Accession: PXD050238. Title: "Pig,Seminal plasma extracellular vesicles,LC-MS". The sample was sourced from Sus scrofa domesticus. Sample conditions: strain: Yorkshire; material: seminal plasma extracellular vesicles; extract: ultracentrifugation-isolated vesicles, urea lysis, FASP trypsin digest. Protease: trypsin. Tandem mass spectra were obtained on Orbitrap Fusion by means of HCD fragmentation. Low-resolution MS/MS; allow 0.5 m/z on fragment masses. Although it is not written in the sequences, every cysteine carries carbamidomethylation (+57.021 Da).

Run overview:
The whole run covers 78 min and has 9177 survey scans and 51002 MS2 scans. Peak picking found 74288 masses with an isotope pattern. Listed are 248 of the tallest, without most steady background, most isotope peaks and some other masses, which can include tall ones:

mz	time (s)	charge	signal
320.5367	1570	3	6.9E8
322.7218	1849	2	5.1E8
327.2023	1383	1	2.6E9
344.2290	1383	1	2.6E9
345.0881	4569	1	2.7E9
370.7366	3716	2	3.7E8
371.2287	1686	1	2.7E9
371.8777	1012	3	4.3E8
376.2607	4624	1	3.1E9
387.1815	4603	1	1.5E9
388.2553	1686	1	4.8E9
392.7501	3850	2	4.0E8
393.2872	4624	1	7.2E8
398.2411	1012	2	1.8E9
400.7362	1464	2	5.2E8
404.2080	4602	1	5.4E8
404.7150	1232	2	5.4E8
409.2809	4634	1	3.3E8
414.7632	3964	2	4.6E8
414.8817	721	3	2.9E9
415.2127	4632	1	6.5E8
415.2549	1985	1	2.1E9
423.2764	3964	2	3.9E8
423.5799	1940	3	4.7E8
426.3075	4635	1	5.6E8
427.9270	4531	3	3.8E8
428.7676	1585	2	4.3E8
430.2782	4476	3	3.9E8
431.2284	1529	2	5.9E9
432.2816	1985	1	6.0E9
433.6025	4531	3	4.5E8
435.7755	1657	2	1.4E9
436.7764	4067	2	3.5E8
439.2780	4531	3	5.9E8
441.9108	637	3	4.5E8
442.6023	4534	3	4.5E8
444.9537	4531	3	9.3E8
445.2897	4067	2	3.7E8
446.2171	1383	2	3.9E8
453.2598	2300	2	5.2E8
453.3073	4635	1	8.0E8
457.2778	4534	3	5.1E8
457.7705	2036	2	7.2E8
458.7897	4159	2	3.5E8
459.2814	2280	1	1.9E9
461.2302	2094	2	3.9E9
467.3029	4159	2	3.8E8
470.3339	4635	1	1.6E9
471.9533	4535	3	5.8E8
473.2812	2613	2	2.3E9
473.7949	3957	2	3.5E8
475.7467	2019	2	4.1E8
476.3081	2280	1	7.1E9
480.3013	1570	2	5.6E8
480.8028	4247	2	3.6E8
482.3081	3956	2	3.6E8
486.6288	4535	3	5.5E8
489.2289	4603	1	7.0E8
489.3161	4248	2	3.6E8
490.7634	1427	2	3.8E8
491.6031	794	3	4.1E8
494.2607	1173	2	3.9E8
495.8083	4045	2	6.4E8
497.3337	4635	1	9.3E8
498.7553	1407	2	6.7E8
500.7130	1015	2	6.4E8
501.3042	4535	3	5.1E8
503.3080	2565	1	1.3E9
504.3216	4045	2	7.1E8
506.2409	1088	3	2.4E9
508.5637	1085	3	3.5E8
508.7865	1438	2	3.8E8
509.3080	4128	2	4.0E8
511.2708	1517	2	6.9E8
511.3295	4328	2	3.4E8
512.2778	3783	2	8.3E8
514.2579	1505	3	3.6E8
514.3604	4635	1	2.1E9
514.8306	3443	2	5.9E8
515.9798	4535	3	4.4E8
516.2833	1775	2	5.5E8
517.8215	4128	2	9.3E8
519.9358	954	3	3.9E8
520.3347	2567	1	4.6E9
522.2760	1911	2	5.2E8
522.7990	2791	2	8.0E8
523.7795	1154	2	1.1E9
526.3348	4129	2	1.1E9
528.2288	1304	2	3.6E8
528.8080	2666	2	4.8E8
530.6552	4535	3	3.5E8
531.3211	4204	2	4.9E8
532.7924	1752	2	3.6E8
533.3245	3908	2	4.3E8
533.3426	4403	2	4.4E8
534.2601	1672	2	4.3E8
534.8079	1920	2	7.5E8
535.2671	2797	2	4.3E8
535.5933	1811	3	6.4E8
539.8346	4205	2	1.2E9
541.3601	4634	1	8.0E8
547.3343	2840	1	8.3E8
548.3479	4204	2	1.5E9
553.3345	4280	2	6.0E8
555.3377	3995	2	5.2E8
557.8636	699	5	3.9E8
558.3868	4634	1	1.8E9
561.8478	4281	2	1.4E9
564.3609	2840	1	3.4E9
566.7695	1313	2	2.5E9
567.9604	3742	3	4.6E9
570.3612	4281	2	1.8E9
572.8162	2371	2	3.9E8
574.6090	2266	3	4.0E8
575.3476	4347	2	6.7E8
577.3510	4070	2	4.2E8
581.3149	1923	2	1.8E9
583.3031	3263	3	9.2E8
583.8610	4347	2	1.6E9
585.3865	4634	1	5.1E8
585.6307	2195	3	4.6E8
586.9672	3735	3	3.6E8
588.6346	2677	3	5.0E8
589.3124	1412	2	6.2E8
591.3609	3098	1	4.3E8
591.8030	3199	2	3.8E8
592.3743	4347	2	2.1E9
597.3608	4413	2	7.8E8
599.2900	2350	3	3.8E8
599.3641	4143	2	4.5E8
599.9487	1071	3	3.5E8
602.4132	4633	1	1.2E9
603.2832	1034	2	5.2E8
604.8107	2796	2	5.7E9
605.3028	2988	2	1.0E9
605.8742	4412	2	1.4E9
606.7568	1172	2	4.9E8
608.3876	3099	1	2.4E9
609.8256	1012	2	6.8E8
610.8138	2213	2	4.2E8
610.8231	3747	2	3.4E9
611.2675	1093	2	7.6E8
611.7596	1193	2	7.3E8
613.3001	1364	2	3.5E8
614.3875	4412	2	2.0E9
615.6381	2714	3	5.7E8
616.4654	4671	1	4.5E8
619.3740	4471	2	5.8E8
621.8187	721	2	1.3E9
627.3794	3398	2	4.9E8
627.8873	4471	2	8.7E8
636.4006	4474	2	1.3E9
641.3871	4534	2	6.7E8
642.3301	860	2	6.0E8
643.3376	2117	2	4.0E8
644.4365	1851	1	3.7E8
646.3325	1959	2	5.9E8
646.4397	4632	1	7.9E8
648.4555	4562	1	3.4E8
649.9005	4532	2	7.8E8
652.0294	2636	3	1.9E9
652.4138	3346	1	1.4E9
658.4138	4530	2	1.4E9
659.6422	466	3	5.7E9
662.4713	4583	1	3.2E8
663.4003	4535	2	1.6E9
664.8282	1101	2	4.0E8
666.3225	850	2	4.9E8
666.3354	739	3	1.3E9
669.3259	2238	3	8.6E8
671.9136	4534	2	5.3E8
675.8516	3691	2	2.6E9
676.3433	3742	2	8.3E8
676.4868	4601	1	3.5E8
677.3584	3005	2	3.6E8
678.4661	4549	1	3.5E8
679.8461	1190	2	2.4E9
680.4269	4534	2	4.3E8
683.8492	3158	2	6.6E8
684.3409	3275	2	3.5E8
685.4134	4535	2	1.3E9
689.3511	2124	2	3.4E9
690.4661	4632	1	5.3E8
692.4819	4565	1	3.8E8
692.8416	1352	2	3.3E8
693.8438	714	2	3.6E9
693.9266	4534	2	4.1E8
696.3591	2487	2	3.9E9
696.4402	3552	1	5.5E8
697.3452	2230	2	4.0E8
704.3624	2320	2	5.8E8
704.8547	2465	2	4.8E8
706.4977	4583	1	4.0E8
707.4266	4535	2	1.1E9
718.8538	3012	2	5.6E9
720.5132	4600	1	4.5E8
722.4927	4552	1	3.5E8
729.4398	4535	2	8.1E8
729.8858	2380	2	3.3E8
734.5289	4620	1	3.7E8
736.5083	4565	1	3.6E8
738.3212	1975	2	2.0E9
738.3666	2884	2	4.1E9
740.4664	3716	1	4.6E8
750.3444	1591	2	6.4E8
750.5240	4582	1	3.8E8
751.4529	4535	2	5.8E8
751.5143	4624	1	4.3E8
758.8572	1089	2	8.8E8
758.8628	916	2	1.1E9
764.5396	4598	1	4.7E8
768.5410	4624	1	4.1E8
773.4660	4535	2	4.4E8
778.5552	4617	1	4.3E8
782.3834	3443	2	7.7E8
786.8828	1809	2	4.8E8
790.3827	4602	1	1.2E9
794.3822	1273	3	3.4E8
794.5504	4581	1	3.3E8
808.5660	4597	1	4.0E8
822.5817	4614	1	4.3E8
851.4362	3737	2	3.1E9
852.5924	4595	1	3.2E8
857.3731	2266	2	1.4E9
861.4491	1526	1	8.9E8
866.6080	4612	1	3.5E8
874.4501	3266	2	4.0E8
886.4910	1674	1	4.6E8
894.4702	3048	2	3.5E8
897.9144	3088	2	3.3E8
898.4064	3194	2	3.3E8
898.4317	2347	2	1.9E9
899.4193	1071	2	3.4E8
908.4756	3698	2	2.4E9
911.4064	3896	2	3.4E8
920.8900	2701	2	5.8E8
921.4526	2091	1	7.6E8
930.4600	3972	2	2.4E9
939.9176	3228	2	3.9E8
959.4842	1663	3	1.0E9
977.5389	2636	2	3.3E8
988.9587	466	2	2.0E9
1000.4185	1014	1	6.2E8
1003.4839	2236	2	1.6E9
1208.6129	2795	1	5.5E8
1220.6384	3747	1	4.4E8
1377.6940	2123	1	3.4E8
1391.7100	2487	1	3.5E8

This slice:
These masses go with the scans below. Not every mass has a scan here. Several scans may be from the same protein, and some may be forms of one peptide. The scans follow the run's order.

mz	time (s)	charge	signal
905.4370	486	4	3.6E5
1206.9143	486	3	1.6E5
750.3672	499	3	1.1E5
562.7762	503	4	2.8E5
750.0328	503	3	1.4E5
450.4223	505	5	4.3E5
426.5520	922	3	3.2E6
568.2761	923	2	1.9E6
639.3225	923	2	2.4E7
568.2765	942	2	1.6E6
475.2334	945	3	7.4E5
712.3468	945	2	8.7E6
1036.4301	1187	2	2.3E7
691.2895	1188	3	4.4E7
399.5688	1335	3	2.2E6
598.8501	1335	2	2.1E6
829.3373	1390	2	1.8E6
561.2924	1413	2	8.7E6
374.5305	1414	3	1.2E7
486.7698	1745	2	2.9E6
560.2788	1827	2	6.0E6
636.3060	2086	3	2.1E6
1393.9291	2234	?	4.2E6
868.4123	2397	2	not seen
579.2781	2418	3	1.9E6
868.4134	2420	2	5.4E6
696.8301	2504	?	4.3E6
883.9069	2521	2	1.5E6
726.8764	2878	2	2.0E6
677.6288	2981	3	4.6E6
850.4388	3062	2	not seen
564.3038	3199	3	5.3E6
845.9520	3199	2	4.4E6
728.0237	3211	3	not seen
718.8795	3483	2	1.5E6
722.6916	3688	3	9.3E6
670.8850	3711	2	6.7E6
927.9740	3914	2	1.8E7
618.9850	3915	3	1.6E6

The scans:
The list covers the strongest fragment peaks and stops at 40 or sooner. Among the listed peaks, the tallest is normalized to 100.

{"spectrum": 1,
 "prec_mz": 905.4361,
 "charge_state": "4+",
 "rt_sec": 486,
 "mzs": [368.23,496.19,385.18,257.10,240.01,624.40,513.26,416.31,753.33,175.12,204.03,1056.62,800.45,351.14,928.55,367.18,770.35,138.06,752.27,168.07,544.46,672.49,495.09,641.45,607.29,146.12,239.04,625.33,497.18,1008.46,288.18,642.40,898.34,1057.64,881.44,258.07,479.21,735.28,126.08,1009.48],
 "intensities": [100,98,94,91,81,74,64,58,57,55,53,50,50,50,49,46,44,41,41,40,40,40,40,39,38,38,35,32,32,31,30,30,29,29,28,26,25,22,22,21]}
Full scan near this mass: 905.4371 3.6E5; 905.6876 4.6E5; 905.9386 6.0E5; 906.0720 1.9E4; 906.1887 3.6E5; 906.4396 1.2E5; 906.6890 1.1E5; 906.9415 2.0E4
Annotation: 175.12 y1; 257.10 b2; 288.18 y2; 367.18 b3-H2O; 368.23 b3-NH3; 385.18 b3; 416.31 y3; 513.26 b4; 544.46 y4; 641.45 b5; 672.49 y5; 753.33 b6-NH3; 770.35 b6; 800.45 y6; 881.44 b7-NH3; 898.34 b7; 928.55 y7; 1008.46 b8-H2O; 1056.62 y8; 1057.64 y8 isotope
Rank 1: QQQQQEQQQQQQQQQQQQQQQQQQQQLR
Conf.: high
Close rivals: nothing close
Protein: Uncharacterized protein (A0A8D0S2V6)

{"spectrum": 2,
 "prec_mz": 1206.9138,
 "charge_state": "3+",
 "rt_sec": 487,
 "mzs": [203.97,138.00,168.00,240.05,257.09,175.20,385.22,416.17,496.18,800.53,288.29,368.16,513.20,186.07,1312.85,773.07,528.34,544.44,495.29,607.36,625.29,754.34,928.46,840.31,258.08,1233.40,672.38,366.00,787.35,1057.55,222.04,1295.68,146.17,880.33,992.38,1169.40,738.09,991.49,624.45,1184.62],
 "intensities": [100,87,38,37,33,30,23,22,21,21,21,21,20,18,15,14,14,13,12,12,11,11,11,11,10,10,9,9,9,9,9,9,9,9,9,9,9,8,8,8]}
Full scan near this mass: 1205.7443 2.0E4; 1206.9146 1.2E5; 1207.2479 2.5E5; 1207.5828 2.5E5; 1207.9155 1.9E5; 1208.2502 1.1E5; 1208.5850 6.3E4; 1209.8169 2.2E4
The same neutral mass as scan 1, at another charge and at about the same time. Shared peaks include scan 1's b4, y1, y2, y3, y4, y5, y6 and y7.
Annotation: 175.20 y1; 240.05 b2-NH3; 257.09 b2; 288.29 y2; 368.16 b3-NH3; 385.22 b3; 416.17 y3; 495.29 b4-H2O; 496.18 b4-NH3; 513.20 b4; 544.44 y4; 624.45 b5-NH3; 672.38 y5; 800.53 y6; 880.33 b7-H2O; 928.46 y7; 1169.40 y18++; 1184.62 y9; 1233.40 y19++; 1295.68 y10-NH3; 1312.85 y10
Rank 1: QQQQQEQQQQQQQQQQQQQQQQQQQQLR
Conf.: high
Close rivals: nothing close
Protein: Uncharacterized protein (A0A8D0S2V6)

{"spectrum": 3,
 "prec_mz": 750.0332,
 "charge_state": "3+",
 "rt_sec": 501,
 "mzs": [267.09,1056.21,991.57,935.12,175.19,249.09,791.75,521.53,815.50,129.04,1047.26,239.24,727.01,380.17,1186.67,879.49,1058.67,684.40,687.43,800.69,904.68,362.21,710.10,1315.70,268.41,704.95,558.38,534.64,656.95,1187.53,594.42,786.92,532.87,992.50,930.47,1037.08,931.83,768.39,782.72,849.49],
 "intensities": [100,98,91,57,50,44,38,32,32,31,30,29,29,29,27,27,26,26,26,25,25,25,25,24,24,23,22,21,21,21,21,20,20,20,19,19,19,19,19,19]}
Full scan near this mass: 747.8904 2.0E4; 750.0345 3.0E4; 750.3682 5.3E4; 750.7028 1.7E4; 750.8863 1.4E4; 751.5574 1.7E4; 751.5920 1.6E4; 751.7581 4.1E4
Annotation: 175.19 y1; 239.24 a2; 249.09 b2-H2O; 267.09 b2; 362.21 b3-H2O; 380.17 b3; 521.53 b13+++; 558.38 y4; 687.43 y5; 727.01 y11++; 768.39 a7; 791.75 y12++; 815.50 y6; 930.47 y7; 935.12 y15++; 991.57 y16++; 1047.26 y17-H2O++; 1056.21 y17++; 1058.67 y8; 1186.67 y9; 1187.53 y9 isotope; 1315.70 y10
Rank 1: HELTADEHEKQDKEVFHR
Conf.: high
Close rivals: nothing close
Protein: Sodium/hydrogen exchanger (SLC9A3, A0A8D1C756)

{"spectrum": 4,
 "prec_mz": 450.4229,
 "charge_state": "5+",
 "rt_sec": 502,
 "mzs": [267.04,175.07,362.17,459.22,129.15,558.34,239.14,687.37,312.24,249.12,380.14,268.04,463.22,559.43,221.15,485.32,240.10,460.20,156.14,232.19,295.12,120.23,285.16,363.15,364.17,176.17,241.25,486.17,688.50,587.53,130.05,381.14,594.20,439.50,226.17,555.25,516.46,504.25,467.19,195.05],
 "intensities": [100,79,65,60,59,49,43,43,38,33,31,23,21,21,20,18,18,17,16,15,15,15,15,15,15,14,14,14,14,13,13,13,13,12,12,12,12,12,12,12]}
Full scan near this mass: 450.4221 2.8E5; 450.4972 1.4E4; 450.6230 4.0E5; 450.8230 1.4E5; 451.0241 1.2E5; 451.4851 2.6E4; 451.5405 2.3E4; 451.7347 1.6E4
Same neutral mass as scan 3, at another charge and at about the same time. The peaks in common include scan 3's b2, b3, y1, y4 and y5.
Annotation: 175.07 y1; 239.14 a2; 249.12 b2-H2O; 267.04 b2; 295.12 y2-NH3; 312.24 y2; 362.17 b3-H2O; 363.15 b3-H2O isotope; 380.14 b3; 459.22 y3; 460.20 y3 isotope; 463.22 b4-H2O; 467.19 b8++; 558.34 y4; 559.43 y4 isotope; 687.37 y5; 688.50 y5 isotope
Rank 1: HELTADEHEKQDKEVFHR
Conf.: high
Close rivals: nothing close
Protein: Sodium/hydrogen exchanger (SLC9A3, A0A8D1C756)

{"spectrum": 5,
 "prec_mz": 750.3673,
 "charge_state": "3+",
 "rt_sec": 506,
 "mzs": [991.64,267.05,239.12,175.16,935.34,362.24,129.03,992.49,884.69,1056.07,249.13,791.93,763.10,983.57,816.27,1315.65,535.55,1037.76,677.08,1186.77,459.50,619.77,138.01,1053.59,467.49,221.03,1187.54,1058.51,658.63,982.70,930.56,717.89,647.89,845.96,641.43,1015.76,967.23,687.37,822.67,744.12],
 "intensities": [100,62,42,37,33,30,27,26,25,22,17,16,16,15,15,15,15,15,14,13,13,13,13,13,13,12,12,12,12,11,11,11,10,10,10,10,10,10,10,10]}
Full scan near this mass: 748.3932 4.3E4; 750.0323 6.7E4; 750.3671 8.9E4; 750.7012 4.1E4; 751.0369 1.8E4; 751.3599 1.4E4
Annotation: 175.16 y1; 239.12 a2; 249.13 b2-H2O; 267.05 b2; 362.24 b3-H2O; 459.50 y3; 467.49 b8++; 658.63 y10++; 687.37 y5; 744.12 parent-H2O+++; 845.96 b14++; 884.69 y14++; 930.56 y7; 935.34 y15++; 982.70 y16-H2O++; 991.64 y16++; 1037.76 b17++; 1056.07 y17++; 1058.51 y8; 1186.77 y9; 1315.65 y10
Rank 1: HELTADEHEKQDKEVFHR selected as M+1
Conf.: high
Close rivals: nothing close
Protein: Sodium/hydrogen exchanger (SLC9A3, A0A8D1C756)

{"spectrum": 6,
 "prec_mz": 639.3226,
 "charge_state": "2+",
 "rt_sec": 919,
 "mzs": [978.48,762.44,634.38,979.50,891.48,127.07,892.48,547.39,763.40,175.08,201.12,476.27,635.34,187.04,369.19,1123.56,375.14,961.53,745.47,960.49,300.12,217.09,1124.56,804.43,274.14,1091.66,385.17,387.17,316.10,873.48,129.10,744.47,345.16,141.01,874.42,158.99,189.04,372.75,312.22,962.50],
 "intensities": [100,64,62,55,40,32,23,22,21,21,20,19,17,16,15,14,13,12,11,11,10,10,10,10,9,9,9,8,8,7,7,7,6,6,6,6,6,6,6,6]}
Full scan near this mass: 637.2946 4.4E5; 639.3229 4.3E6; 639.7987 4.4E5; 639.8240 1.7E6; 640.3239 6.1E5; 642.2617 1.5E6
Annotation: 158.99 a2; 175.08 y1; 187.04 b2; 274.14 y2; 300.12 b3; 369.19 b4-H2O; 372.75 y7-H2O++; 375.14 y3; 387.17 b4; 476.27 y4; 547.39 y5; 634.38 y6; 635.34 y6 isotope; 744.47 y7-H2O; 745.47 y7-NH3; 762.44 y7; 763.40 y7 isotope; 873.48 y8-H2O; 891.48 y8; 892.48 y8 isotope; 960.49 y9-H2O; 961.53 y9-NH3; 962.50 y9-NH3 isotope; 978.48 y9; 979.50 y9 isotope; 1091.66 y10
Rank 1: AN(+0.98)ISEQSATTVR
Conf.: high
Close rivals: nothing close
Protein: Sodium/hydrogen exchanger (SLC9A3, A0A8D1C756)

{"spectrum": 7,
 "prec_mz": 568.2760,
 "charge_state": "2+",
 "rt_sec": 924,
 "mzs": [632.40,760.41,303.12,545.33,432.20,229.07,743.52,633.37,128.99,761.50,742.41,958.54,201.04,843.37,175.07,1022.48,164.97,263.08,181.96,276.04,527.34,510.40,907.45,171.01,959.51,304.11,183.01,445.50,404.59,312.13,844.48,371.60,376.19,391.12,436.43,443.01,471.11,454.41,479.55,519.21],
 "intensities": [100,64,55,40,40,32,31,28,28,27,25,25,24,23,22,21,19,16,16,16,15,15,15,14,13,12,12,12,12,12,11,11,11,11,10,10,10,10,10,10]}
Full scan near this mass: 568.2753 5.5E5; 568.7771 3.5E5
Annotation: 175.07 y1; 201.04 a2; 229.07 b2; 303.12 y2; 376.19 b3; 432.20 y3; 454.41 y7++; 527.34 y4-H2O; 545.33 y4; 632.40 y5; 633.37 y5 isotope; 742.41 y6-H2O; 760.41 y6; 761.50 y6 isotope; 907.45 y7; 1022.48 y8
Rank 1: LDM(+15.99)QSLEQR
Conf.: high
Close rivals: nothing close
Protein: Sodium/hydrogen exchanger (SLC9A3, A0A8D1C756)

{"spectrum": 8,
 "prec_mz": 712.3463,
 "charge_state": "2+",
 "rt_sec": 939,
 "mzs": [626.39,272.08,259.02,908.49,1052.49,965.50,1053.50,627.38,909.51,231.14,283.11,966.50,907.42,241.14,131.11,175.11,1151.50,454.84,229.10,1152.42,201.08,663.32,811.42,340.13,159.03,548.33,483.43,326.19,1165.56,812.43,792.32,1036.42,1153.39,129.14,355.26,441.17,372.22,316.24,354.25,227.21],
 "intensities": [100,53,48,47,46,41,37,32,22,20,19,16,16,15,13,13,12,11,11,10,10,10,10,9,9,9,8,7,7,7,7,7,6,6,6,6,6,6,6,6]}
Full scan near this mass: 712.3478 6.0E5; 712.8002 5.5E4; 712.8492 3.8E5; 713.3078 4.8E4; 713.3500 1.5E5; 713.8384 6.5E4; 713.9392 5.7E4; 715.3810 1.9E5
Annotation: 175.11 y1; 231.14 a2; 241.14 b2-H2O; 259.02 b2; 272.08 y2; 354.25 b3-H2O; 372.22 b3; 441.17 b4-H2O; 454.84 y8++; 483.43 y9++; 626.39 y5; 627.38 y5 isotope; 811.42 y7; 908.49 y8; 909.51 y8 isotope; 965.50 y9; 966.50 y9 isotope; 1052.49 y10; 1053.50 y10 isotope; 1165.56 y11
Rank 1: EEISGPGQPQEPR
Conf.: high
Close rivals: nothing close
Protein: Solute carrier family 43 member 3 (A0A8D0ZBX9)

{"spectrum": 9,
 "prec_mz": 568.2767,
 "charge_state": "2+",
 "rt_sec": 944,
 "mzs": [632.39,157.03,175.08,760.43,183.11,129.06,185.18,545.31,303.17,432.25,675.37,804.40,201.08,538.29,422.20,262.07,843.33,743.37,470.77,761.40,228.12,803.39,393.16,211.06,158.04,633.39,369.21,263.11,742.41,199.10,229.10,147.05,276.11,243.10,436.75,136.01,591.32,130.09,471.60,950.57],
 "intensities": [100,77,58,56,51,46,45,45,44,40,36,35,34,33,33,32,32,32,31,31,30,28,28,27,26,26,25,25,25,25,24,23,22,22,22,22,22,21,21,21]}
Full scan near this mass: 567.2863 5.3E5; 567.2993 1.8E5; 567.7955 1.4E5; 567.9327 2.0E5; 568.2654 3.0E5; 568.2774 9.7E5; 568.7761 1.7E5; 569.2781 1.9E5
The same precursor as scan 7 and at about the same time. Shared peaks include that scan's b2, y1, y2, y3, y4, y5 and y6.
Annotation: 157.03 y1-H2O; 175.08 y1; 201.08 a2; 211.06 b2-H2O; 229.10 b2; 303.17 y2; 432.25 y3; 545.31 y4; 591.32 b5; 632.39 y5; 633.39 y5 isotope; 742.41 y6-H2O; 760.43 y6; 761.40 y6 isotope
Rank 1: LDM(+15.99)QSLEQR
Conf.: high
Close rivals: nothing close
Protein: Sodium/hydrogen exchanger (SLC9A3, A0A8D1C756)

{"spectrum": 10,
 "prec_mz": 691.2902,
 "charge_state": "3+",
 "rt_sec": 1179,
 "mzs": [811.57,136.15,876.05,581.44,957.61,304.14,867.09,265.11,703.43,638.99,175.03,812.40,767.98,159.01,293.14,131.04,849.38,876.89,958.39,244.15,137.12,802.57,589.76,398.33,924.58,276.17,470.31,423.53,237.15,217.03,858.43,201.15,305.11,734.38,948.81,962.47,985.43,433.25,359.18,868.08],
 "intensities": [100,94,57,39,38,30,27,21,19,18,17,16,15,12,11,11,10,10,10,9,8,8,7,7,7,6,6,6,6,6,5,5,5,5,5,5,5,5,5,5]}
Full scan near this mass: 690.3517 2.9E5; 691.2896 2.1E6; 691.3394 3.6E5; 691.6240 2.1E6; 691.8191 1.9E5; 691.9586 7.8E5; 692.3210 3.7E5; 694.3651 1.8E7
Annotation: 131.04 a2; 136.15 Y immonium; 175.03 y1; 217.03 y3++; 304.14 y2; 359.18 y5++; 433.25 y3; 581.44 y8++; 638.99 y9++; 703.43 y10++; 767.98 y11++; 811.57 y12++; 867.09 y13-H2O++; 876.05 y13++; 957.61 y14++
Rank 1: GTYESEEDWEEQREER
Conf.: high
Close rivals: nothing close
Protein: Aquaporin-5 (AQP5, A8W649)

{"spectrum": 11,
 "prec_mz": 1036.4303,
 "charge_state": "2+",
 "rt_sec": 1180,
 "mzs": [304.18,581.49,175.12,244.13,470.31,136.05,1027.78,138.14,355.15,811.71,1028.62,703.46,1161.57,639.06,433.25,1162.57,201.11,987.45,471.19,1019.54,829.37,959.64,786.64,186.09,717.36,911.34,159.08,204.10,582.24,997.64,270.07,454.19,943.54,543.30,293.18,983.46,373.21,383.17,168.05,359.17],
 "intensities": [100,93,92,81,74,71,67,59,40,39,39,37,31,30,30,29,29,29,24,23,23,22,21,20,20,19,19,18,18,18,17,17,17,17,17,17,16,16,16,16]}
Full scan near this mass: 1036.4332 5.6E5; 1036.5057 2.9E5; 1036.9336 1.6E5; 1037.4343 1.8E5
The same neutral mass as scan 10, in a different charge state and at about the same time. Shared peaks include that scan's y1, y2, y3, y8++, y9++ and y10++.
Annotation: 136.05 Y immonium; 175.12 y1; 304.18 y2; 433.25 y3; 581.49 y8++; 639.06 y9++; 703.46 y10++; 717.36 y5; 829.37 y6-NH3; 911.34 b8; 1027.78 parent-H2O++; 1161.57 y8; 1162.57 y8 isotope
Rank 1: GTYESEEDWEEQREER
Conf.: high
Close rivals: nothing close
Protein: Aquaporin-5 (AQP5, A8W649)

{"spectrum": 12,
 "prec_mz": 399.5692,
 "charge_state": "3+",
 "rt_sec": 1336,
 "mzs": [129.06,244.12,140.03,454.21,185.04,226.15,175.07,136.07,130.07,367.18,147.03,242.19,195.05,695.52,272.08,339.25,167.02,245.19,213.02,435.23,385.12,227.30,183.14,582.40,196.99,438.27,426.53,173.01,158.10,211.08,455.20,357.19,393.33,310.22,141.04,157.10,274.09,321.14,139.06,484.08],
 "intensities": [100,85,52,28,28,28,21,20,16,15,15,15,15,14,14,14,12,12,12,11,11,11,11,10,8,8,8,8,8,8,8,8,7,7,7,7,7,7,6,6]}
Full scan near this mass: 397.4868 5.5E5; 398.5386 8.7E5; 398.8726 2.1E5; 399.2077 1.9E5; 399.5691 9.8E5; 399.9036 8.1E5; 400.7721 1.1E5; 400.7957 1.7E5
Annotation: 129.06 y1-H2O; 147.03 y1; 195.05 y5+++; 213.02 b2-H2O; 226.15 y2-H2O; 244.12 y2; 339.25 y3-H2O; 357.19 y3; 385.12 b4-H2O; 426.53 y8++; 454.21 y4; 455.20 y4 isotope; 582.40 y5; 695.52 y6
Rank 1: ETDGVLKPLPK
Conf.: high
Close rivals: nothing close
Protein: Alanine--tRNA ligase (AARS, A0A4X1ST55)

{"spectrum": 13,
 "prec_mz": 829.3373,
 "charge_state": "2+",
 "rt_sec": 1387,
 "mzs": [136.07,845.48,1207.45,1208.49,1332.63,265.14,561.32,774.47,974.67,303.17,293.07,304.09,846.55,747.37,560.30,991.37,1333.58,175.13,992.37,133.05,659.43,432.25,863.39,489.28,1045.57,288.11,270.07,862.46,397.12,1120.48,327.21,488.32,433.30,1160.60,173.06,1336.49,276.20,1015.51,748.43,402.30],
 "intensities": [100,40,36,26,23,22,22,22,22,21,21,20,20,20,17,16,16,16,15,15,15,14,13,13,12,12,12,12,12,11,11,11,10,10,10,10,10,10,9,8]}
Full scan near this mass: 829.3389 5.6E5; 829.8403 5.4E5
Compared with scan 11, this peptide measures about 414.19 Da lighter. Recurring here: that scan's y1. Moved by the same mass: that scan's y5 to 303.17 (y2 here), y8 to 747.37 (y5 here).
Annotation: 136.07 Y immonium; 175.13 y1; 303.17 y2; 432.25 y3; 561.32 y4; 747.37 y5; 748.43 y5 isotope; 862.46 y6; 991.37 y7; 1120.48 y8; 1207.45 y9; 1336.49 y10
Rank 1: GTYESEEDWEEQR
Conf.: high
Close rivals: nothing close
Protein: Aquaporin-5 (AQP5, A8W649)

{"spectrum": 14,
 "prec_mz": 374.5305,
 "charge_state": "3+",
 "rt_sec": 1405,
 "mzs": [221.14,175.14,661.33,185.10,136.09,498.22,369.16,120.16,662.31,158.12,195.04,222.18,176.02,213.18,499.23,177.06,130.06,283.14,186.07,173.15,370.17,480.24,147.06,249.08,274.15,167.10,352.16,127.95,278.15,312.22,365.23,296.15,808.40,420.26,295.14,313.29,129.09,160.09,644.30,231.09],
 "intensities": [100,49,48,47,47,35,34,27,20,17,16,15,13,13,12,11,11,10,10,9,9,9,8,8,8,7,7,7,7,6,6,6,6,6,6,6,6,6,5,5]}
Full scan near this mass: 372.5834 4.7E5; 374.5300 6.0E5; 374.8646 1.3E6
Annotation: 120.16 F immonium; 136.09 Y immonium; 158.12 y1-NH3; 167.10 y4+++; 175.14 y1; 185.10 a2 or y3++; 213.18 b2; 221.14 y5+++; 231.09 b4++; 295.14 y2-NH3; 296.15 b3-H2O; 312.22 y2; 352.16 y3-NH3; 369.16 y3; 370.17 y3 isotope; 480.24 y4-H2O; 498.22 y4; 499.23 y4 isotope; 644.30 y5-NH3; 661.33 y5; 662.31 y5 isotope; 808.40 y6
Rank 1: LVTFYEGHR
Conf.: high
Close rivals: nothing close
Protein: Ketimine reductase mu-crystallin (CRYM, F1RPC8)

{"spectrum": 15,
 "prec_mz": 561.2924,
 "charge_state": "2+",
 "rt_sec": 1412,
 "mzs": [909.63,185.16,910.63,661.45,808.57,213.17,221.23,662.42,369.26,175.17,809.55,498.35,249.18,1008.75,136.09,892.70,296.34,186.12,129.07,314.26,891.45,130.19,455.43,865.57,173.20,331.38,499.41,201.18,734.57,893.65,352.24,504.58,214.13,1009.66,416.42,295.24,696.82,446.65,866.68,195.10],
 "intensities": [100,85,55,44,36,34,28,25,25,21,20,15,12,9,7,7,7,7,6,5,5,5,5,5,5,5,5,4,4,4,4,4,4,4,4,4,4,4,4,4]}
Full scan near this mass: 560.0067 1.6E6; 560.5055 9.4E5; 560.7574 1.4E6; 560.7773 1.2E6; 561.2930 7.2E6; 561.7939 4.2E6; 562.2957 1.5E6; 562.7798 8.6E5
The same neutral mass as scan 14, at another charge and at about the same time. Shared peaks include that scan's b2, y1, y3, y4, y5 and y6.
Annotation: 136.09 Y immonium; 175.17 y1; 185.16 a2; 213.17 b2; 295.24 y2-NH3; 296.34 b3-H2O; 314.26 b3; 331.38 y5++; 352.24 y3-NH3; 369.26 y3; 455.43 y7++; 498.35 y4; 499.41 y4 isotope; 661.45 y5; 662.42 y5 isotope; 808.57 y6; 809.55 y6 isotope; 891.45 y7-H2O; 909.63 y7; 910.63 y7 isotope; 1008.75 y8; 1009.66 y8 isotope
Rank 1: LVTFYEGHR
Conf.: high
Close rivals: nothing close
Protein: Ketimine reductase mu-crystallin (CRYM, F1RPC8)

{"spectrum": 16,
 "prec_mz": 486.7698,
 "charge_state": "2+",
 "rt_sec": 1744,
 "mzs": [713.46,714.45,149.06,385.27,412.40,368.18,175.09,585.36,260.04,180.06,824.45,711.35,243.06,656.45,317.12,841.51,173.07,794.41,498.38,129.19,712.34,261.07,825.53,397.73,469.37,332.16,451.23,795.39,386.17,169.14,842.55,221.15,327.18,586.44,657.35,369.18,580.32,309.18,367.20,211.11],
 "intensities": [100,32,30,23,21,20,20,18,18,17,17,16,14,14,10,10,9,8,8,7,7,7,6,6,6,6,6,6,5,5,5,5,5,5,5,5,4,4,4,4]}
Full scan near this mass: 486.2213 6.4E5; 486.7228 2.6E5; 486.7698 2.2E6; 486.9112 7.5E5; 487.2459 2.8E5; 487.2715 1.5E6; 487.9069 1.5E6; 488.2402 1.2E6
Annotation: 175.09 y1; 243.06 b2-NH3; 260.04 b2; 317.12 b3; 367.20 y3-H2O; 368.18 y3-NH3; 369.18 y3-NH3 isotope; 385.27 y3; 386.17 y3 isotope; 412.40 y8-H2O++; 498.38 y4; 585.36 y5; 586.44 y5 isotope; 656.45 y6; 713.46 y7; 714.45 y7 isotope; 824.45 y8-NH3; 825.53 y8-NH3 isotope; 841.51 y8; 842.55 y8 isotope
Rank 1: MQGASLPLR
Conf.: high
Close rivals: nothing close
Protein: Solute carrier family 43 member 3 (A0A8D0ZBX9)

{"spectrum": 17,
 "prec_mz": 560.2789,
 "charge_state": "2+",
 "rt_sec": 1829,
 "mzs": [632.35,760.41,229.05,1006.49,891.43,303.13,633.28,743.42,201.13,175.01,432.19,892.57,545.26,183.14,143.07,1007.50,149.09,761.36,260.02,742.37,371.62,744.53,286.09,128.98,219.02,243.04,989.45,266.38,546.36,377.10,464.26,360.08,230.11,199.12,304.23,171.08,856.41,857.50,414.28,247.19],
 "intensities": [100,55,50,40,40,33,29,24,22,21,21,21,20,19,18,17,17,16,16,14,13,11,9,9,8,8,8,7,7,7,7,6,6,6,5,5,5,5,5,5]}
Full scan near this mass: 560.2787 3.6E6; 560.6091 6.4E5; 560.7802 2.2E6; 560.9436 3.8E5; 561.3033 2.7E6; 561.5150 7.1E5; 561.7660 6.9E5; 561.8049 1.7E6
Compared with scan 7, this peptide measures about 15.99 Da lighter. Recurring here: scan 7's b2, y1, y2, y3, y4, y5 and y6. Shifted by that mass: scan 7's b3 to 360.08, y7 to 891.43, y8 to 1006.49.
Annotation: 175.01 y1; 201.13 a2; 229.05 b2; 286.09 y2-NH3; 303.13 y2; 360.08 b3; 371.62 y6-H2O++; 414.28 y3-H2O; 432.19 y3; 545.26 y4; 546.36 y4 isotope; 632.35 y5; 633.28 y5 isotope; 742.37 y6-H2O; 743.42 y6-NH3; 744.53 y6-NH3 isotope; 760.41 y6; 761.36 y6 isotope; 891.43 y7; 892.57 y7 isotope; 989.45 y8-NH3; 1006.49 y8; 1007.50 y8 isotope
Rank 1: LDMQSLEQR
Conf.: high
Close rivals: nothing close
Protein: Sodium/hydrogen exchanger (SLC9A3, A0A8D1C756)

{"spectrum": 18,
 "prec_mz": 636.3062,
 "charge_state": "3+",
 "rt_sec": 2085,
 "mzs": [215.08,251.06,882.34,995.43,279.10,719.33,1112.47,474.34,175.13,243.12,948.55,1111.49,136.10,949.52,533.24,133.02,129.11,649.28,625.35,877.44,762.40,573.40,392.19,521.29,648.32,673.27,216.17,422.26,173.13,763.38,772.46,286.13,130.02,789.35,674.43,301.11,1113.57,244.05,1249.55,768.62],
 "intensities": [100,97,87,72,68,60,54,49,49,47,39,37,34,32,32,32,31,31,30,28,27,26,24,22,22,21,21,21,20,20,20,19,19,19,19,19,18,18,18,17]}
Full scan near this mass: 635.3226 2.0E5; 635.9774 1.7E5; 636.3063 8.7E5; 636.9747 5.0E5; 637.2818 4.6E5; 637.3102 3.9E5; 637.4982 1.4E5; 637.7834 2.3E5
Annotation: 136.10 Y immonium; 175.13 y1; 215.08 a2; 243.12 b2; 422.26 y3; 521.29 y4; 573.40 b10++; 649.28 y5; 762.40 y6; 768.62 y13++; 877.44 y7; 948.55 y8; 1111.49 y9
Rank 1: LEESSLHYADIQVCSR
Conf.: high
Close rivals: nothing close
Protein: Uncharacterized protein (A0A8D0S2V6)

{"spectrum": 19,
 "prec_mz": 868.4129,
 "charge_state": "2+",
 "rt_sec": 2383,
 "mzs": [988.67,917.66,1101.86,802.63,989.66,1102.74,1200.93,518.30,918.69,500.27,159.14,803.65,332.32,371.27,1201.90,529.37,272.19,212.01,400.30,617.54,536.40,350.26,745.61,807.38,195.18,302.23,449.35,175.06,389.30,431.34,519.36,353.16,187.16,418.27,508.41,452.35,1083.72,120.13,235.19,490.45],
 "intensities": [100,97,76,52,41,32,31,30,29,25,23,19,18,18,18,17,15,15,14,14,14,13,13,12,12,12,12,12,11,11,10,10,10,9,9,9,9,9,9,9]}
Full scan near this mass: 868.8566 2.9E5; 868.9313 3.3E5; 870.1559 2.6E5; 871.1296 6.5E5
Annotation: 120.13 F immonium; 159.14 a2; 187.16 b2; 272.19 y2; 302.23 b3; 371.27 b4-H2O; 389.30 b4; 400.30 y3; 508.41 a5; 518.30 b5-H2O; 519.36 b5-H2O isotope; 529.37 y4; 536.40 b5; 617.54 b6-H2O; 745.61 y6; 802.63 y7; 803.65 y7 isotope; 917.66 y8; 918.69 y8 isotope; 988.67 y9; 989.66 y9 isotope; 1083.72 y10-H2O; 1101.86 y10; 1102.74 y10 isotope; 1200.93 y11; 1201.90 y11 isotope
Rank 1: SVDSFVLADGSEEQPR
Conf.: high
Close rivals: nothing close
Protein: Sodium/hydrogen exchanger (SLC9A3, A0A8D1C756)

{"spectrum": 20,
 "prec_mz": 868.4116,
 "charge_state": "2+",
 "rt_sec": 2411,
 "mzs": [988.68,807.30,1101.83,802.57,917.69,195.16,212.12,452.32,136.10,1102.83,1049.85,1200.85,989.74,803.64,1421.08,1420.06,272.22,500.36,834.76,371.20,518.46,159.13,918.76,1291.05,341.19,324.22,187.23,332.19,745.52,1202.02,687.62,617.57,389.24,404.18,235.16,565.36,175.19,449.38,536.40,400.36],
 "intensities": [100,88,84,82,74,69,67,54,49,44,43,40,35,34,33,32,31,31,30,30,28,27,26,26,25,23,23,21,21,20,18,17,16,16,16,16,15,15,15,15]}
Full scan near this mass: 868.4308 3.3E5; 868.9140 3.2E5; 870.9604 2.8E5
Same precursor as scan 19 and at about the same time. Shared peaks include that scan's y2, y3, y6, y7, y8, y9, y10 and y11.
Annotation: 159.13 a2; 175.19 y1; 187.23 b2; 272.22 y2; 389.24 b4; 400.36 y3; 518.46 b5-H2O; 536.40 b5; 617.57 b6-H2O; 745.52 y6; 802.57 y7; 803.64 y7 isotope; 917.69 y8; 918.76 y8 isotope; 988.68 y9; 989.74 y9 isotope; 1101.83 y10; 1102.83 y10 isotope; 1200.85 y11; 1202.02 y11 isotope
Rank 1: SVDSFVLADGSEEQPR
Conf.: high
Close rivals: nothing close
Protein: Sodium/hydrogen exchanger (SLC9A3, A0A8D1C756)

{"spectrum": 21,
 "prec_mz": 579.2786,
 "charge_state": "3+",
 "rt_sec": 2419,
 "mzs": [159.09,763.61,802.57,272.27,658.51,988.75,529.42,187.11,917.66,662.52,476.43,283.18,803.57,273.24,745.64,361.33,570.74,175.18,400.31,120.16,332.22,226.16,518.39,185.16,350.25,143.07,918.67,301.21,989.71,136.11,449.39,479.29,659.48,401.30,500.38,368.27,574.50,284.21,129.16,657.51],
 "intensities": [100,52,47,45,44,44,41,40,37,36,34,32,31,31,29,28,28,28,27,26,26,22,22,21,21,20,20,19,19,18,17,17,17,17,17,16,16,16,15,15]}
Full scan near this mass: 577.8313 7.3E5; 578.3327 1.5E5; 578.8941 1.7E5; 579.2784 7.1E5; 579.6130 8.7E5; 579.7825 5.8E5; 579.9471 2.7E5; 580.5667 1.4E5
Same neutral mass as scan 19, at another charge. The peaks in common include scan 19's b2, y2, y3, y4, y6, y7, y8 and y9.
Annotation: 120.16 F immonium; 159.09 a2; 175.18 y1; 187.11 b2; 272.27 y2; 361.33 a4; 400.31 y3; 518.39 b5-H2O; 529.42 y4; 658.51 y5; 659.48 y5 isotope; 745.64 y6; 802.57 y7; 803.57 y7 isotope; 917.66 y8; 918.67 y8 isotope; 988.75 y9; 989.71 y9 isotope
Rank 1: SVDSFVLADGSEEQPR
Conf.: high
Close rivals: nothing close
Protein: Sodium/hydrogen exchanger (SLC9A3, A0A8D1C756)

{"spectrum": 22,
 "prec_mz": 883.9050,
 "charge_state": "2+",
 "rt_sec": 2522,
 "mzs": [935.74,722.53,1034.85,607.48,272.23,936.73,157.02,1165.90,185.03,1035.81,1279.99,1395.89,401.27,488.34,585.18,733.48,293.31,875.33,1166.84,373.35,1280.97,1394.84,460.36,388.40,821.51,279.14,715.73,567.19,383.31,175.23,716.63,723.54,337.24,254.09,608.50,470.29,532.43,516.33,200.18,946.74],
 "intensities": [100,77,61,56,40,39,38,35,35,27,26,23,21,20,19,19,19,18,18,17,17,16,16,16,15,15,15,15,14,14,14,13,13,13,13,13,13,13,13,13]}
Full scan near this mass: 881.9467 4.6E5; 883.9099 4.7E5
Annotation: 157.02 a2; 175.23 y1; 185.03 b2; 254.09 b3-H2O or y2-H2O; 272.23 b3 or y2; 373.35 b4 or y3; 460.36 y4 or a5; 470.29 b5-H2O; 488.34 b5; 607.48 y5; 608.50 y5 isotope; 722.53 y6; 723.54 y6 isotope; 733.48 b7; 821.51 y7; 875.33 parent-H2O++; 935.74 y8; 936.73 y8 isotope; 946.74 b9; 1034.85 y9; 1035.81 y9 isotope; 1165.90 y10; 1166.84 y10 isotope; 1279.99 y11; 1280.97 y11 isotope; 1394.84 y12 or b13
Rank 1: SPSTDNMVNVDFSTPR
Conf.: high
Close rivals: nothing close
Protein: Sodium/hydrogen exchanger (SLC9A3, A0A8D1C756)

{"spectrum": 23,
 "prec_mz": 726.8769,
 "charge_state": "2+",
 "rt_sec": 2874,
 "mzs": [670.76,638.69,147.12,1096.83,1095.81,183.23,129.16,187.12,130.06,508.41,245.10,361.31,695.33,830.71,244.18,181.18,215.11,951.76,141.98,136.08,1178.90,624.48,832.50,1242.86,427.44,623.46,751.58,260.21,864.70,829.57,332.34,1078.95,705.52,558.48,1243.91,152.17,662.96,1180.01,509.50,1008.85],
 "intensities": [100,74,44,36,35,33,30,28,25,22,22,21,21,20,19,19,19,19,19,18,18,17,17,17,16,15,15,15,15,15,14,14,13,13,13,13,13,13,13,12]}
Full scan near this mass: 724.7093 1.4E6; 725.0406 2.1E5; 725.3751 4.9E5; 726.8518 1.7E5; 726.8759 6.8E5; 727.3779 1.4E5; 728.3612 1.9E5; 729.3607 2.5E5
Annotation: 129.16 y1-H2O; 147.12 y1; 183.23 a2; 260.21 y2; 361.31 y3; 508.41 y4; 623.46 y5; 670.76 y12++; 751.58 y6; 830.71 b8; 864.70 y7; 951.76 y8; 1095.81 y10; 1242.86 y11; 1243.91 y11 isotope
Rank 1: LPM(+15.99)GSSLQDFTIK
Conf.: high
Close rivals: nothing close
Protein: Sodium/hydrogen exchanger (SLC9A3, A0A8D1C756)

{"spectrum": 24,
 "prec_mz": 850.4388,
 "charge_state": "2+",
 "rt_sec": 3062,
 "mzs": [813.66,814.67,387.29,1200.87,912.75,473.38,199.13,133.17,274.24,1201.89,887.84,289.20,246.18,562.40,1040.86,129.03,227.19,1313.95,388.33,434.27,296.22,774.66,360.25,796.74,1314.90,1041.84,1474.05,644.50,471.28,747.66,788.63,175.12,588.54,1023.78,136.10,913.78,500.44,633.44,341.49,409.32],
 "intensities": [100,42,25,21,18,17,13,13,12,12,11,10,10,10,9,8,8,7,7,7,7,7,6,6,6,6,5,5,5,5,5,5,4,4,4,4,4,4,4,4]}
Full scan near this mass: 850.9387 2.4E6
Annotation: 175.12 y1; 227.19 b2; 289.20 y2; 360.25 y3; 387.29 b3; 388.33 b3 isotope; 473.38 y4; 500.44 b4; 588.54 y5; 788.63 b6; 796.74 y7-NH3; 813.66 y7; 814.67 y7 isotope; 887.84 b7; 912.75 y8; 913.78 y8 isotope; 1023.78 y9-NH3; 1040.86 y9; 1041.84 y9 isotope; 1200.87 y10; 1201.89 y10 isotope; 1313.95 y11; 1314.90 y11 isotope; 1474.05 y12
Rank 1: IICLCQVPQN(+0.98)IANR
Conf.: fairly high
Close rivals: nothing close
Protein: Alanine--tRNA ligase (AARS, A0A4X1ST55)

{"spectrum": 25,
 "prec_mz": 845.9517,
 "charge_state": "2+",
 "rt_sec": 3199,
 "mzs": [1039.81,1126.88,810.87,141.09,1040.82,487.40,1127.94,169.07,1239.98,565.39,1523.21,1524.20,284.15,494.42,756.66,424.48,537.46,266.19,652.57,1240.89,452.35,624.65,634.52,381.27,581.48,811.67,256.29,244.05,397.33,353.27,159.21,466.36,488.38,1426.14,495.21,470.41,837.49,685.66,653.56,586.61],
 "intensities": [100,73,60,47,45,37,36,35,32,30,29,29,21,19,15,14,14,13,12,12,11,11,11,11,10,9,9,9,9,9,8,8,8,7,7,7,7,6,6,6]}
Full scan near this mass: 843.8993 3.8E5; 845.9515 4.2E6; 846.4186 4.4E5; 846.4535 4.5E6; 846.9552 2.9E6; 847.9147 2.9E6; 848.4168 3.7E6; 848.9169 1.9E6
Annotation: 141.09 a2; 159.21 W immonium; 169.07 b2; 266.19 b3; 424.48 a4; 452.35 b4; 470.41 y4-NH3; 487.40 y4; 488.38 y4 isotope; 537.46 a5; 565.39 b5; 586.61 y5; 624.65 a6; 634.52 b6-H2O; 652.57 b6; 653.56 b6 isotope; 685.66 y6; 756.66 y7; 810.87 y15++; 1039.81 y10; 1040.82 y10 isotope; 1126.88 y11; 1127.94 y11 isotope; 1239.98 y12; 1240.89 y12 isotope; 1426.14 y13; 1523.21 y14; 1524.20 y14 isotope
Rank 1: APPWLSPGEAVVPSQR
Conf.: high
Close rivals: nothing close
Protein: Sodium/hydrogen exchanger (SLC9A3, A0A8D1C756)

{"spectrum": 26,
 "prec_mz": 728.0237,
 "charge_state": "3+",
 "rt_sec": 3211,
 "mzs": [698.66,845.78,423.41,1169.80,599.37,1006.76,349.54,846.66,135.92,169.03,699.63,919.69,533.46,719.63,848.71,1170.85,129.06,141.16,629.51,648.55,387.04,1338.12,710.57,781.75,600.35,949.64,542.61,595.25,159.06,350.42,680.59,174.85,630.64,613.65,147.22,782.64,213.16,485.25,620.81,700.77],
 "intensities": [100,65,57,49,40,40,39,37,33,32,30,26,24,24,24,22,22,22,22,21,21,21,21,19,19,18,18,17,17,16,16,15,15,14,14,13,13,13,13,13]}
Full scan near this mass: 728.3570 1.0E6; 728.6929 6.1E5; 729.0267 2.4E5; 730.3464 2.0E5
Annotation: 147.22 y1; 349.54 y3; 423.41 b8++; 533.46 y5; 542.61 b5; 599.37 b6; 600.35 b6 isotope; 620.81 y12++; 648.55 y6; 680.59 b7-H2O; 698.66 b7; 699.63 b7 isotope; 845.78 b8; 846.66 b8 isotope; 848.71 y8; 919.69 y9; 1006.76 y10; 1169.80 y11; 1170.85 y11 isotope; 1338.12 y13
Rank 1: HSGFLGVM(+15.99)PAYSAAEDALTTK
Conf.: high
Close rivals: nothing close
Protein: Ketimine reductase mu-crystallin (CRYM, F1RPC8)

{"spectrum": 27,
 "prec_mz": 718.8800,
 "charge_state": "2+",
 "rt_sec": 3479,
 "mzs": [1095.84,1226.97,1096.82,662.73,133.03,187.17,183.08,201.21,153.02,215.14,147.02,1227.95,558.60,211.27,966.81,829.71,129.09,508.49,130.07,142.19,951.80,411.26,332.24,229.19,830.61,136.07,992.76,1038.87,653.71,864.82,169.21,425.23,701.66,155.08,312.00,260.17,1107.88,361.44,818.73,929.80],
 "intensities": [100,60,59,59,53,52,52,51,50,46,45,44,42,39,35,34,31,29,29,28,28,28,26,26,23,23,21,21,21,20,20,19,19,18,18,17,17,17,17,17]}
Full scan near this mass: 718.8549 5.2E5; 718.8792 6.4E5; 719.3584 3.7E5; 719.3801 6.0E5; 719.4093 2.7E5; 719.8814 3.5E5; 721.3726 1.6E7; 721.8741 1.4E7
Compared with scan 23, this peptide measures about 15.99 Da lighter. Recurring here: that scan's y1, y2, y3, y4, y7, y8 and y10. Moved by the same mass, divided by the ion's charge: scan 23's y11 to 1226.97, y12++ to 662.73.
Annotation: 147.02 y1; 211.27 b2; 260.17 y2; 361.44 y3; 508.49 y4; 653.71 y12-H2O++; 662.73 y12++; 864.82 y7; 929.80 b9; 951.80 y8; 1038.87 y9; 1095.84 y10; 1096.82 y10 isotope; 1226.97 y11; 1227.95 y11 isotope
Rank 1: LPMGSSLQDFTIK
Conf.: high
Close rivals: nothing close
Protein: Sodium/hydrogen exchanger (SLC9A3, A0A8D1C756)

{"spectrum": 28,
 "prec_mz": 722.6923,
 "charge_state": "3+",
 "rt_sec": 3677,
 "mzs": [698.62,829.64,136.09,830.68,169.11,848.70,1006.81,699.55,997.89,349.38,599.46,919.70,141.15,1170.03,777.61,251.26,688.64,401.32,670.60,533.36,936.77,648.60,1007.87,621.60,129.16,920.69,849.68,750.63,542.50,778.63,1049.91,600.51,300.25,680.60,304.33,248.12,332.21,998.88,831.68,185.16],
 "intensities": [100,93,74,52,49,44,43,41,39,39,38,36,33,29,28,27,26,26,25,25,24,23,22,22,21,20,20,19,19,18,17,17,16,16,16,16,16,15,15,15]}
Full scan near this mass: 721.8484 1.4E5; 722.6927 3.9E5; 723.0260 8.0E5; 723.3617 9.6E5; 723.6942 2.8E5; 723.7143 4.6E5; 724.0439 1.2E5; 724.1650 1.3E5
Compared with scan 26, the neutral mass is about 15.99 Da lighter. Recurring here: that scan's b5, b6, b7, y3, y6, y8, y9 and y10. Shifted by that mass: that scan's b8 to 829.64.
Annotation: 300.25 b6++; 349.38 y3; 542.50 b5; 599.46 b6; 600.51 b6 isotope; 648.60 y6; 670.60 a7; 680.60 b7-H2O; 698.62 b7; 699.55 b7 isotope; 777.61 y7; 778.63 y7 isotope; 829.64 b8; 830.68 b8 isotope; 848.70 y8; 849.68 y8 isotope; 919.70 y9; 920.69 y9 isotope; 1006.81 y10; 1007.87 y10 isotope
Rank 1: HSGFLGVMPAYSAAEDALTTK
Conf.: high
Close rivals: nothing close
Protein: Ketimine reductase mu-crystallin (CRYM, F1RPC8)

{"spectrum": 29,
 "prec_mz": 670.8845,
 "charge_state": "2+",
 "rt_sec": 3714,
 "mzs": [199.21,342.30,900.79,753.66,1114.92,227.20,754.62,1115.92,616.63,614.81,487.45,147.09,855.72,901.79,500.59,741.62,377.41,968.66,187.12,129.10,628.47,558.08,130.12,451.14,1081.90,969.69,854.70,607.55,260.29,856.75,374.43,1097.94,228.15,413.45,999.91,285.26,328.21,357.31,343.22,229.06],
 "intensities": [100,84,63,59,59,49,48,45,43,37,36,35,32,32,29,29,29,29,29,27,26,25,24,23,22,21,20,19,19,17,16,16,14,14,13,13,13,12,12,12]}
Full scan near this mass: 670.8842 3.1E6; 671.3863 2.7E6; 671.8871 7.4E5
Annotation: 147.09 y1; 199.21 a2; 227.20 b2; 260.29 y2; 342.30 b3; 357.31 y3-NH3; 374.43 y3; 377.41 y6++; 413.45 a4; 451.14 y7++; 487.45 y4; 500.59 y8++; 558.08 y9++; 614.81 y10++; 616.63 y5; 753.66 y6; 854.70 b7; 900.79 y7; 901.79 y7 isotope; 999.91 y8; 1081.90 b9; 1114.92 y9; 1115.92 y9 isotope
Rank 1: ILN(+0.98)VFHELNLK
Conf.: high
Close rivals: nothing close
Protein: Sodium/hydrogen exchanger (SLC9A3, A0A8D1C756)

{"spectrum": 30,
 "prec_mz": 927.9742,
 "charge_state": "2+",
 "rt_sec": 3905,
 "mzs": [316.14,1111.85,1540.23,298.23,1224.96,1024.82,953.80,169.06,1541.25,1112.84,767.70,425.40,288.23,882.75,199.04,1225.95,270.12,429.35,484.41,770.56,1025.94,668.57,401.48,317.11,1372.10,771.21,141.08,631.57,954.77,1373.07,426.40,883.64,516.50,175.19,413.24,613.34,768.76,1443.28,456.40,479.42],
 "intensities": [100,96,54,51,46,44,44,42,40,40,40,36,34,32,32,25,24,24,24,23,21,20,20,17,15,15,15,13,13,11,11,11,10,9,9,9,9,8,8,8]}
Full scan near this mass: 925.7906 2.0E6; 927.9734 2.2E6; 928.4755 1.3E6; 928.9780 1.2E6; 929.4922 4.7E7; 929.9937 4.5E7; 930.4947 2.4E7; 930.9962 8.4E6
Annotation: 175.19 y1; 288.23 y2 or a3; 298.23 b3-H2O; 316.14 b3; 413.24 b4; 425.40 y3; 426.40 y3 isotope; 456.40 a5; 484.41 b5; 631.57 b6; 668.57 y5; 767.70 y6; 768.76 y6 isotope; 770.56 y14++; 882.75 y7; 883.64 y7 isotope; 953.80 y8; 954.77 y8 isotope; 1024.82 y9; 1025.94 y9 isotope; 1111.85 y10; 1112.84 y10 isotope; 1224.96 y11; 1225.95 y11 isotope; 1372.10 y12; 1373.07 y12 isotope; 1540.23 y14; 1541.25 y14 isotope
Rank 1: (+42.01)-SSVPAFLSAADVQDHLR
Conf.: high
Close rivals: nothing close
Protein: Ketimine reductase mu-crystallin (CRYM, F1RPC8)

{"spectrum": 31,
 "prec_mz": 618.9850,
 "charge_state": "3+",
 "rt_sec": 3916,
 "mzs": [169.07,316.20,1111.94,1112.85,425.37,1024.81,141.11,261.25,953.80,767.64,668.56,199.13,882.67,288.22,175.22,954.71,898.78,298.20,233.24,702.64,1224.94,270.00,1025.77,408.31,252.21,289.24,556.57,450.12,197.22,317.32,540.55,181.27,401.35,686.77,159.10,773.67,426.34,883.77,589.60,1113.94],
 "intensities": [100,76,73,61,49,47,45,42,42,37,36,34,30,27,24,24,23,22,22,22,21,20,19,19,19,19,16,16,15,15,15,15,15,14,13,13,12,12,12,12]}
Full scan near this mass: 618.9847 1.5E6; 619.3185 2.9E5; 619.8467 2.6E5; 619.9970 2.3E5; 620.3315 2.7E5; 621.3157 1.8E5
Same neutral mass as scan 30, at another charge and at about the same time. Shared peaks include scan 30's y3, y5, y6, y7, y8, y9, y10 and y11.
Annotation: 175.22 y1; 288.22 y2 or a3; 298.20 b3-H2O; 316.20 b3; 425.37 y3; 426.34 y3 isotope; 540.55 y4; 556.57 y10++; 668.56 y5; 686.77 y12++; 767.64 y6; 882.67 y7; 883.77 y7 isotope; 953.80 y8; 954.71 y8 isotope; 1024.81 y9; 1025.77 y9 isotope; 1111.94 y10; 1112.85 y10 isotope; 1224.94 y11
Rank 1: (+42.01)-SSVPAFLSAADVQDHLR
Conf.: high
Close rivals: nothing close
Protein: Ketimine reductase mu-crystallin (CRYM, F1RPC8)

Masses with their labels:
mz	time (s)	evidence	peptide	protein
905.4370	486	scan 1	QQQQQEQQQQQQQQQQQQQQQQQQQQLR	Uncharacterized protein (A0A8D0S2V6)
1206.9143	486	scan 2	QQQQQEQQQQQQQQQQQQQQQQQQQQLR	Uncharacterized protein (A0A8D0S2V6)
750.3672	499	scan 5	HELTADEHEKQDKEVFHR selected as M+1	SLC9A3
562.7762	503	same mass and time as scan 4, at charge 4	HELTADEHEKQDKEVFHR	SLC9A3
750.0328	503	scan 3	HELTADEHEKQDKEVFHR	SLC9A3
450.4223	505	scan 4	HELTADEHEKQDKEVFHR	SLC9A3
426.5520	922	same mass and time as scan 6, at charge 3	AN(+0.98)ISEQSATTVR	SLC9A3
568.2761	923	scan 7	LDM(+15.99)QSLEQR	SLC9A3
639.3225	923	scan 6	AN(+0.98)ISEQSATTVR	SLC9A3
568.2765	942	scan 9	LDM(+15.99)QSLEQR	SLC9A3
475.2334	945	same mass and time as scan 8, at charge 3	EEISGPGQPQEPR	Solute carrier family 43 member 3 (A0A8D0ZBX9)
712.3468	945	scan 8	EEISGPGQPQEPR	Solute carrier family 43 member 3 (A0A8D0ZBX9)
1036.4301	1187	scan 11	GTYESEEDWEEQREER	AQP5
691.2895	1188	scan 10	GTYESEEDWEEQREER	AQP5
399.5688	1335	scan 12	ETDGVLKPLPK	AARS
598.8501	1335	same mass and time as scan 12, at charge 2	ETDGVLKPLPK	AARS
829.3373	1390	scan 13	GTYESEEDWEEQR	AQP5
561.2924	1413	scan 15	LVTFYEGHR	CRYM
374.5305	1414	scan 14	LVTFYEGHR	CRYM
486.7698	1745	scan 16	MQGASLPLR	Solute carrier family 43 member 3 (A0A8D0ZBX9)
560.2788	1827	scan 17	LDMQSLEQR	SLC9A3
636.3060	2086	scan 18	LEESSLHYADIQVCSR	Uncharacterized protein (A0A8D0S2V6)
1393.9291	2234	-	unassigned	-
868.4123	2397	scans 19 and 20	SVDSFVLADGSEEQPR	SLC9A3
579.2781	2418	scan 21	SVDSFVLADGSEEQPR	SLC9A3
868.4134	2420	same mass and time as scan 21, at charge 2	SVDSFVLADGSEEQPR	SLC9A3
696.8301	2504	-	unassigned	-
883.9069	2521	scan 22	SPSTDNMVNVDFSTPR	SLC9A3
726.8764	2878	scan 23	LPM(+15.99)GSSLQDFTIK	SLC9A3
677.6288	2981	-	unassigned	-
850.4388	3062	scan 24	IICLCQVPQN(+0.98)IANR	AARS
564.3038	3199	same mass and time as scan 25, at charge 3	APPWLSPGEAVVPSQR	SLC9A3
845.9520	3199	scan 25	APPWLSPGEAVVPSQR	SLC9A3
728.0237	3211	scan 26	HSGFLGVM(+15.99)PAYSAAEDALTTK	CRYM
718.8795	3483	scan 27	LPMGSSLQDFTIK	SLC9A3
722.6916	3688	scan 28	HSGFLGVMPAYSAAEDALTTK	CRYM
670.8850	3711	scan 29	ILN(+0.98)VFHELNLK	SLC9A3
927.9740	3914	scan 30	(+42.01)-SSVPAFLSAADVQDHLR	CRYM
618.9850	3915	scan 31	(+42.01)-SSVPAFLSAADVQDHLR	CRYM

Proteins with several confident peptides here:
- Scans 1, 2 and 18: 2 peptides of Uncharacterized protein (A0A8D0S2V6). These scans cover residues 33-60 and 92-107 of its 147 residues.
- Scans 3, 4, 5, 6, 7, 9, 17, 19, 20, 21, 22, 23, 25, 27 and 29: 8 peptides of Sodium/hydrogen exchanger (SLC9A3, A0A8D1C756). These scans cover residues 327-338, 533-543, 563-578, 599-607, 641-658, 702-714, 773-788 and 812-827 of its 836 residues.
- Scans 8 and 16: 2 peptides of Solute carrier family 43 member 3 (A0A8D0ZBX9). These scans cover residues 1-9 and 269-281 of its 502 residues.
- Scans 10, 11 and 13: 2 peptides of Aquaporin-5 (AQP5, A8W649). These scans cover residues 241-256 of its 265 residues.
- Scans 12 and 24: 2 peptides of Alanine--tRNA ligase (AARS, A0A4X1ST55). These scans cover residues 305-315 and 979-992 of its 1048 residues.
- Scans 14, 15, 26, 28, 30 and 31: 3 peptides of Ketimine reductase mu-crystallin (CRYM, F1RPC8). These scans cover residues 2-18 and 55-84 of its 314 residues.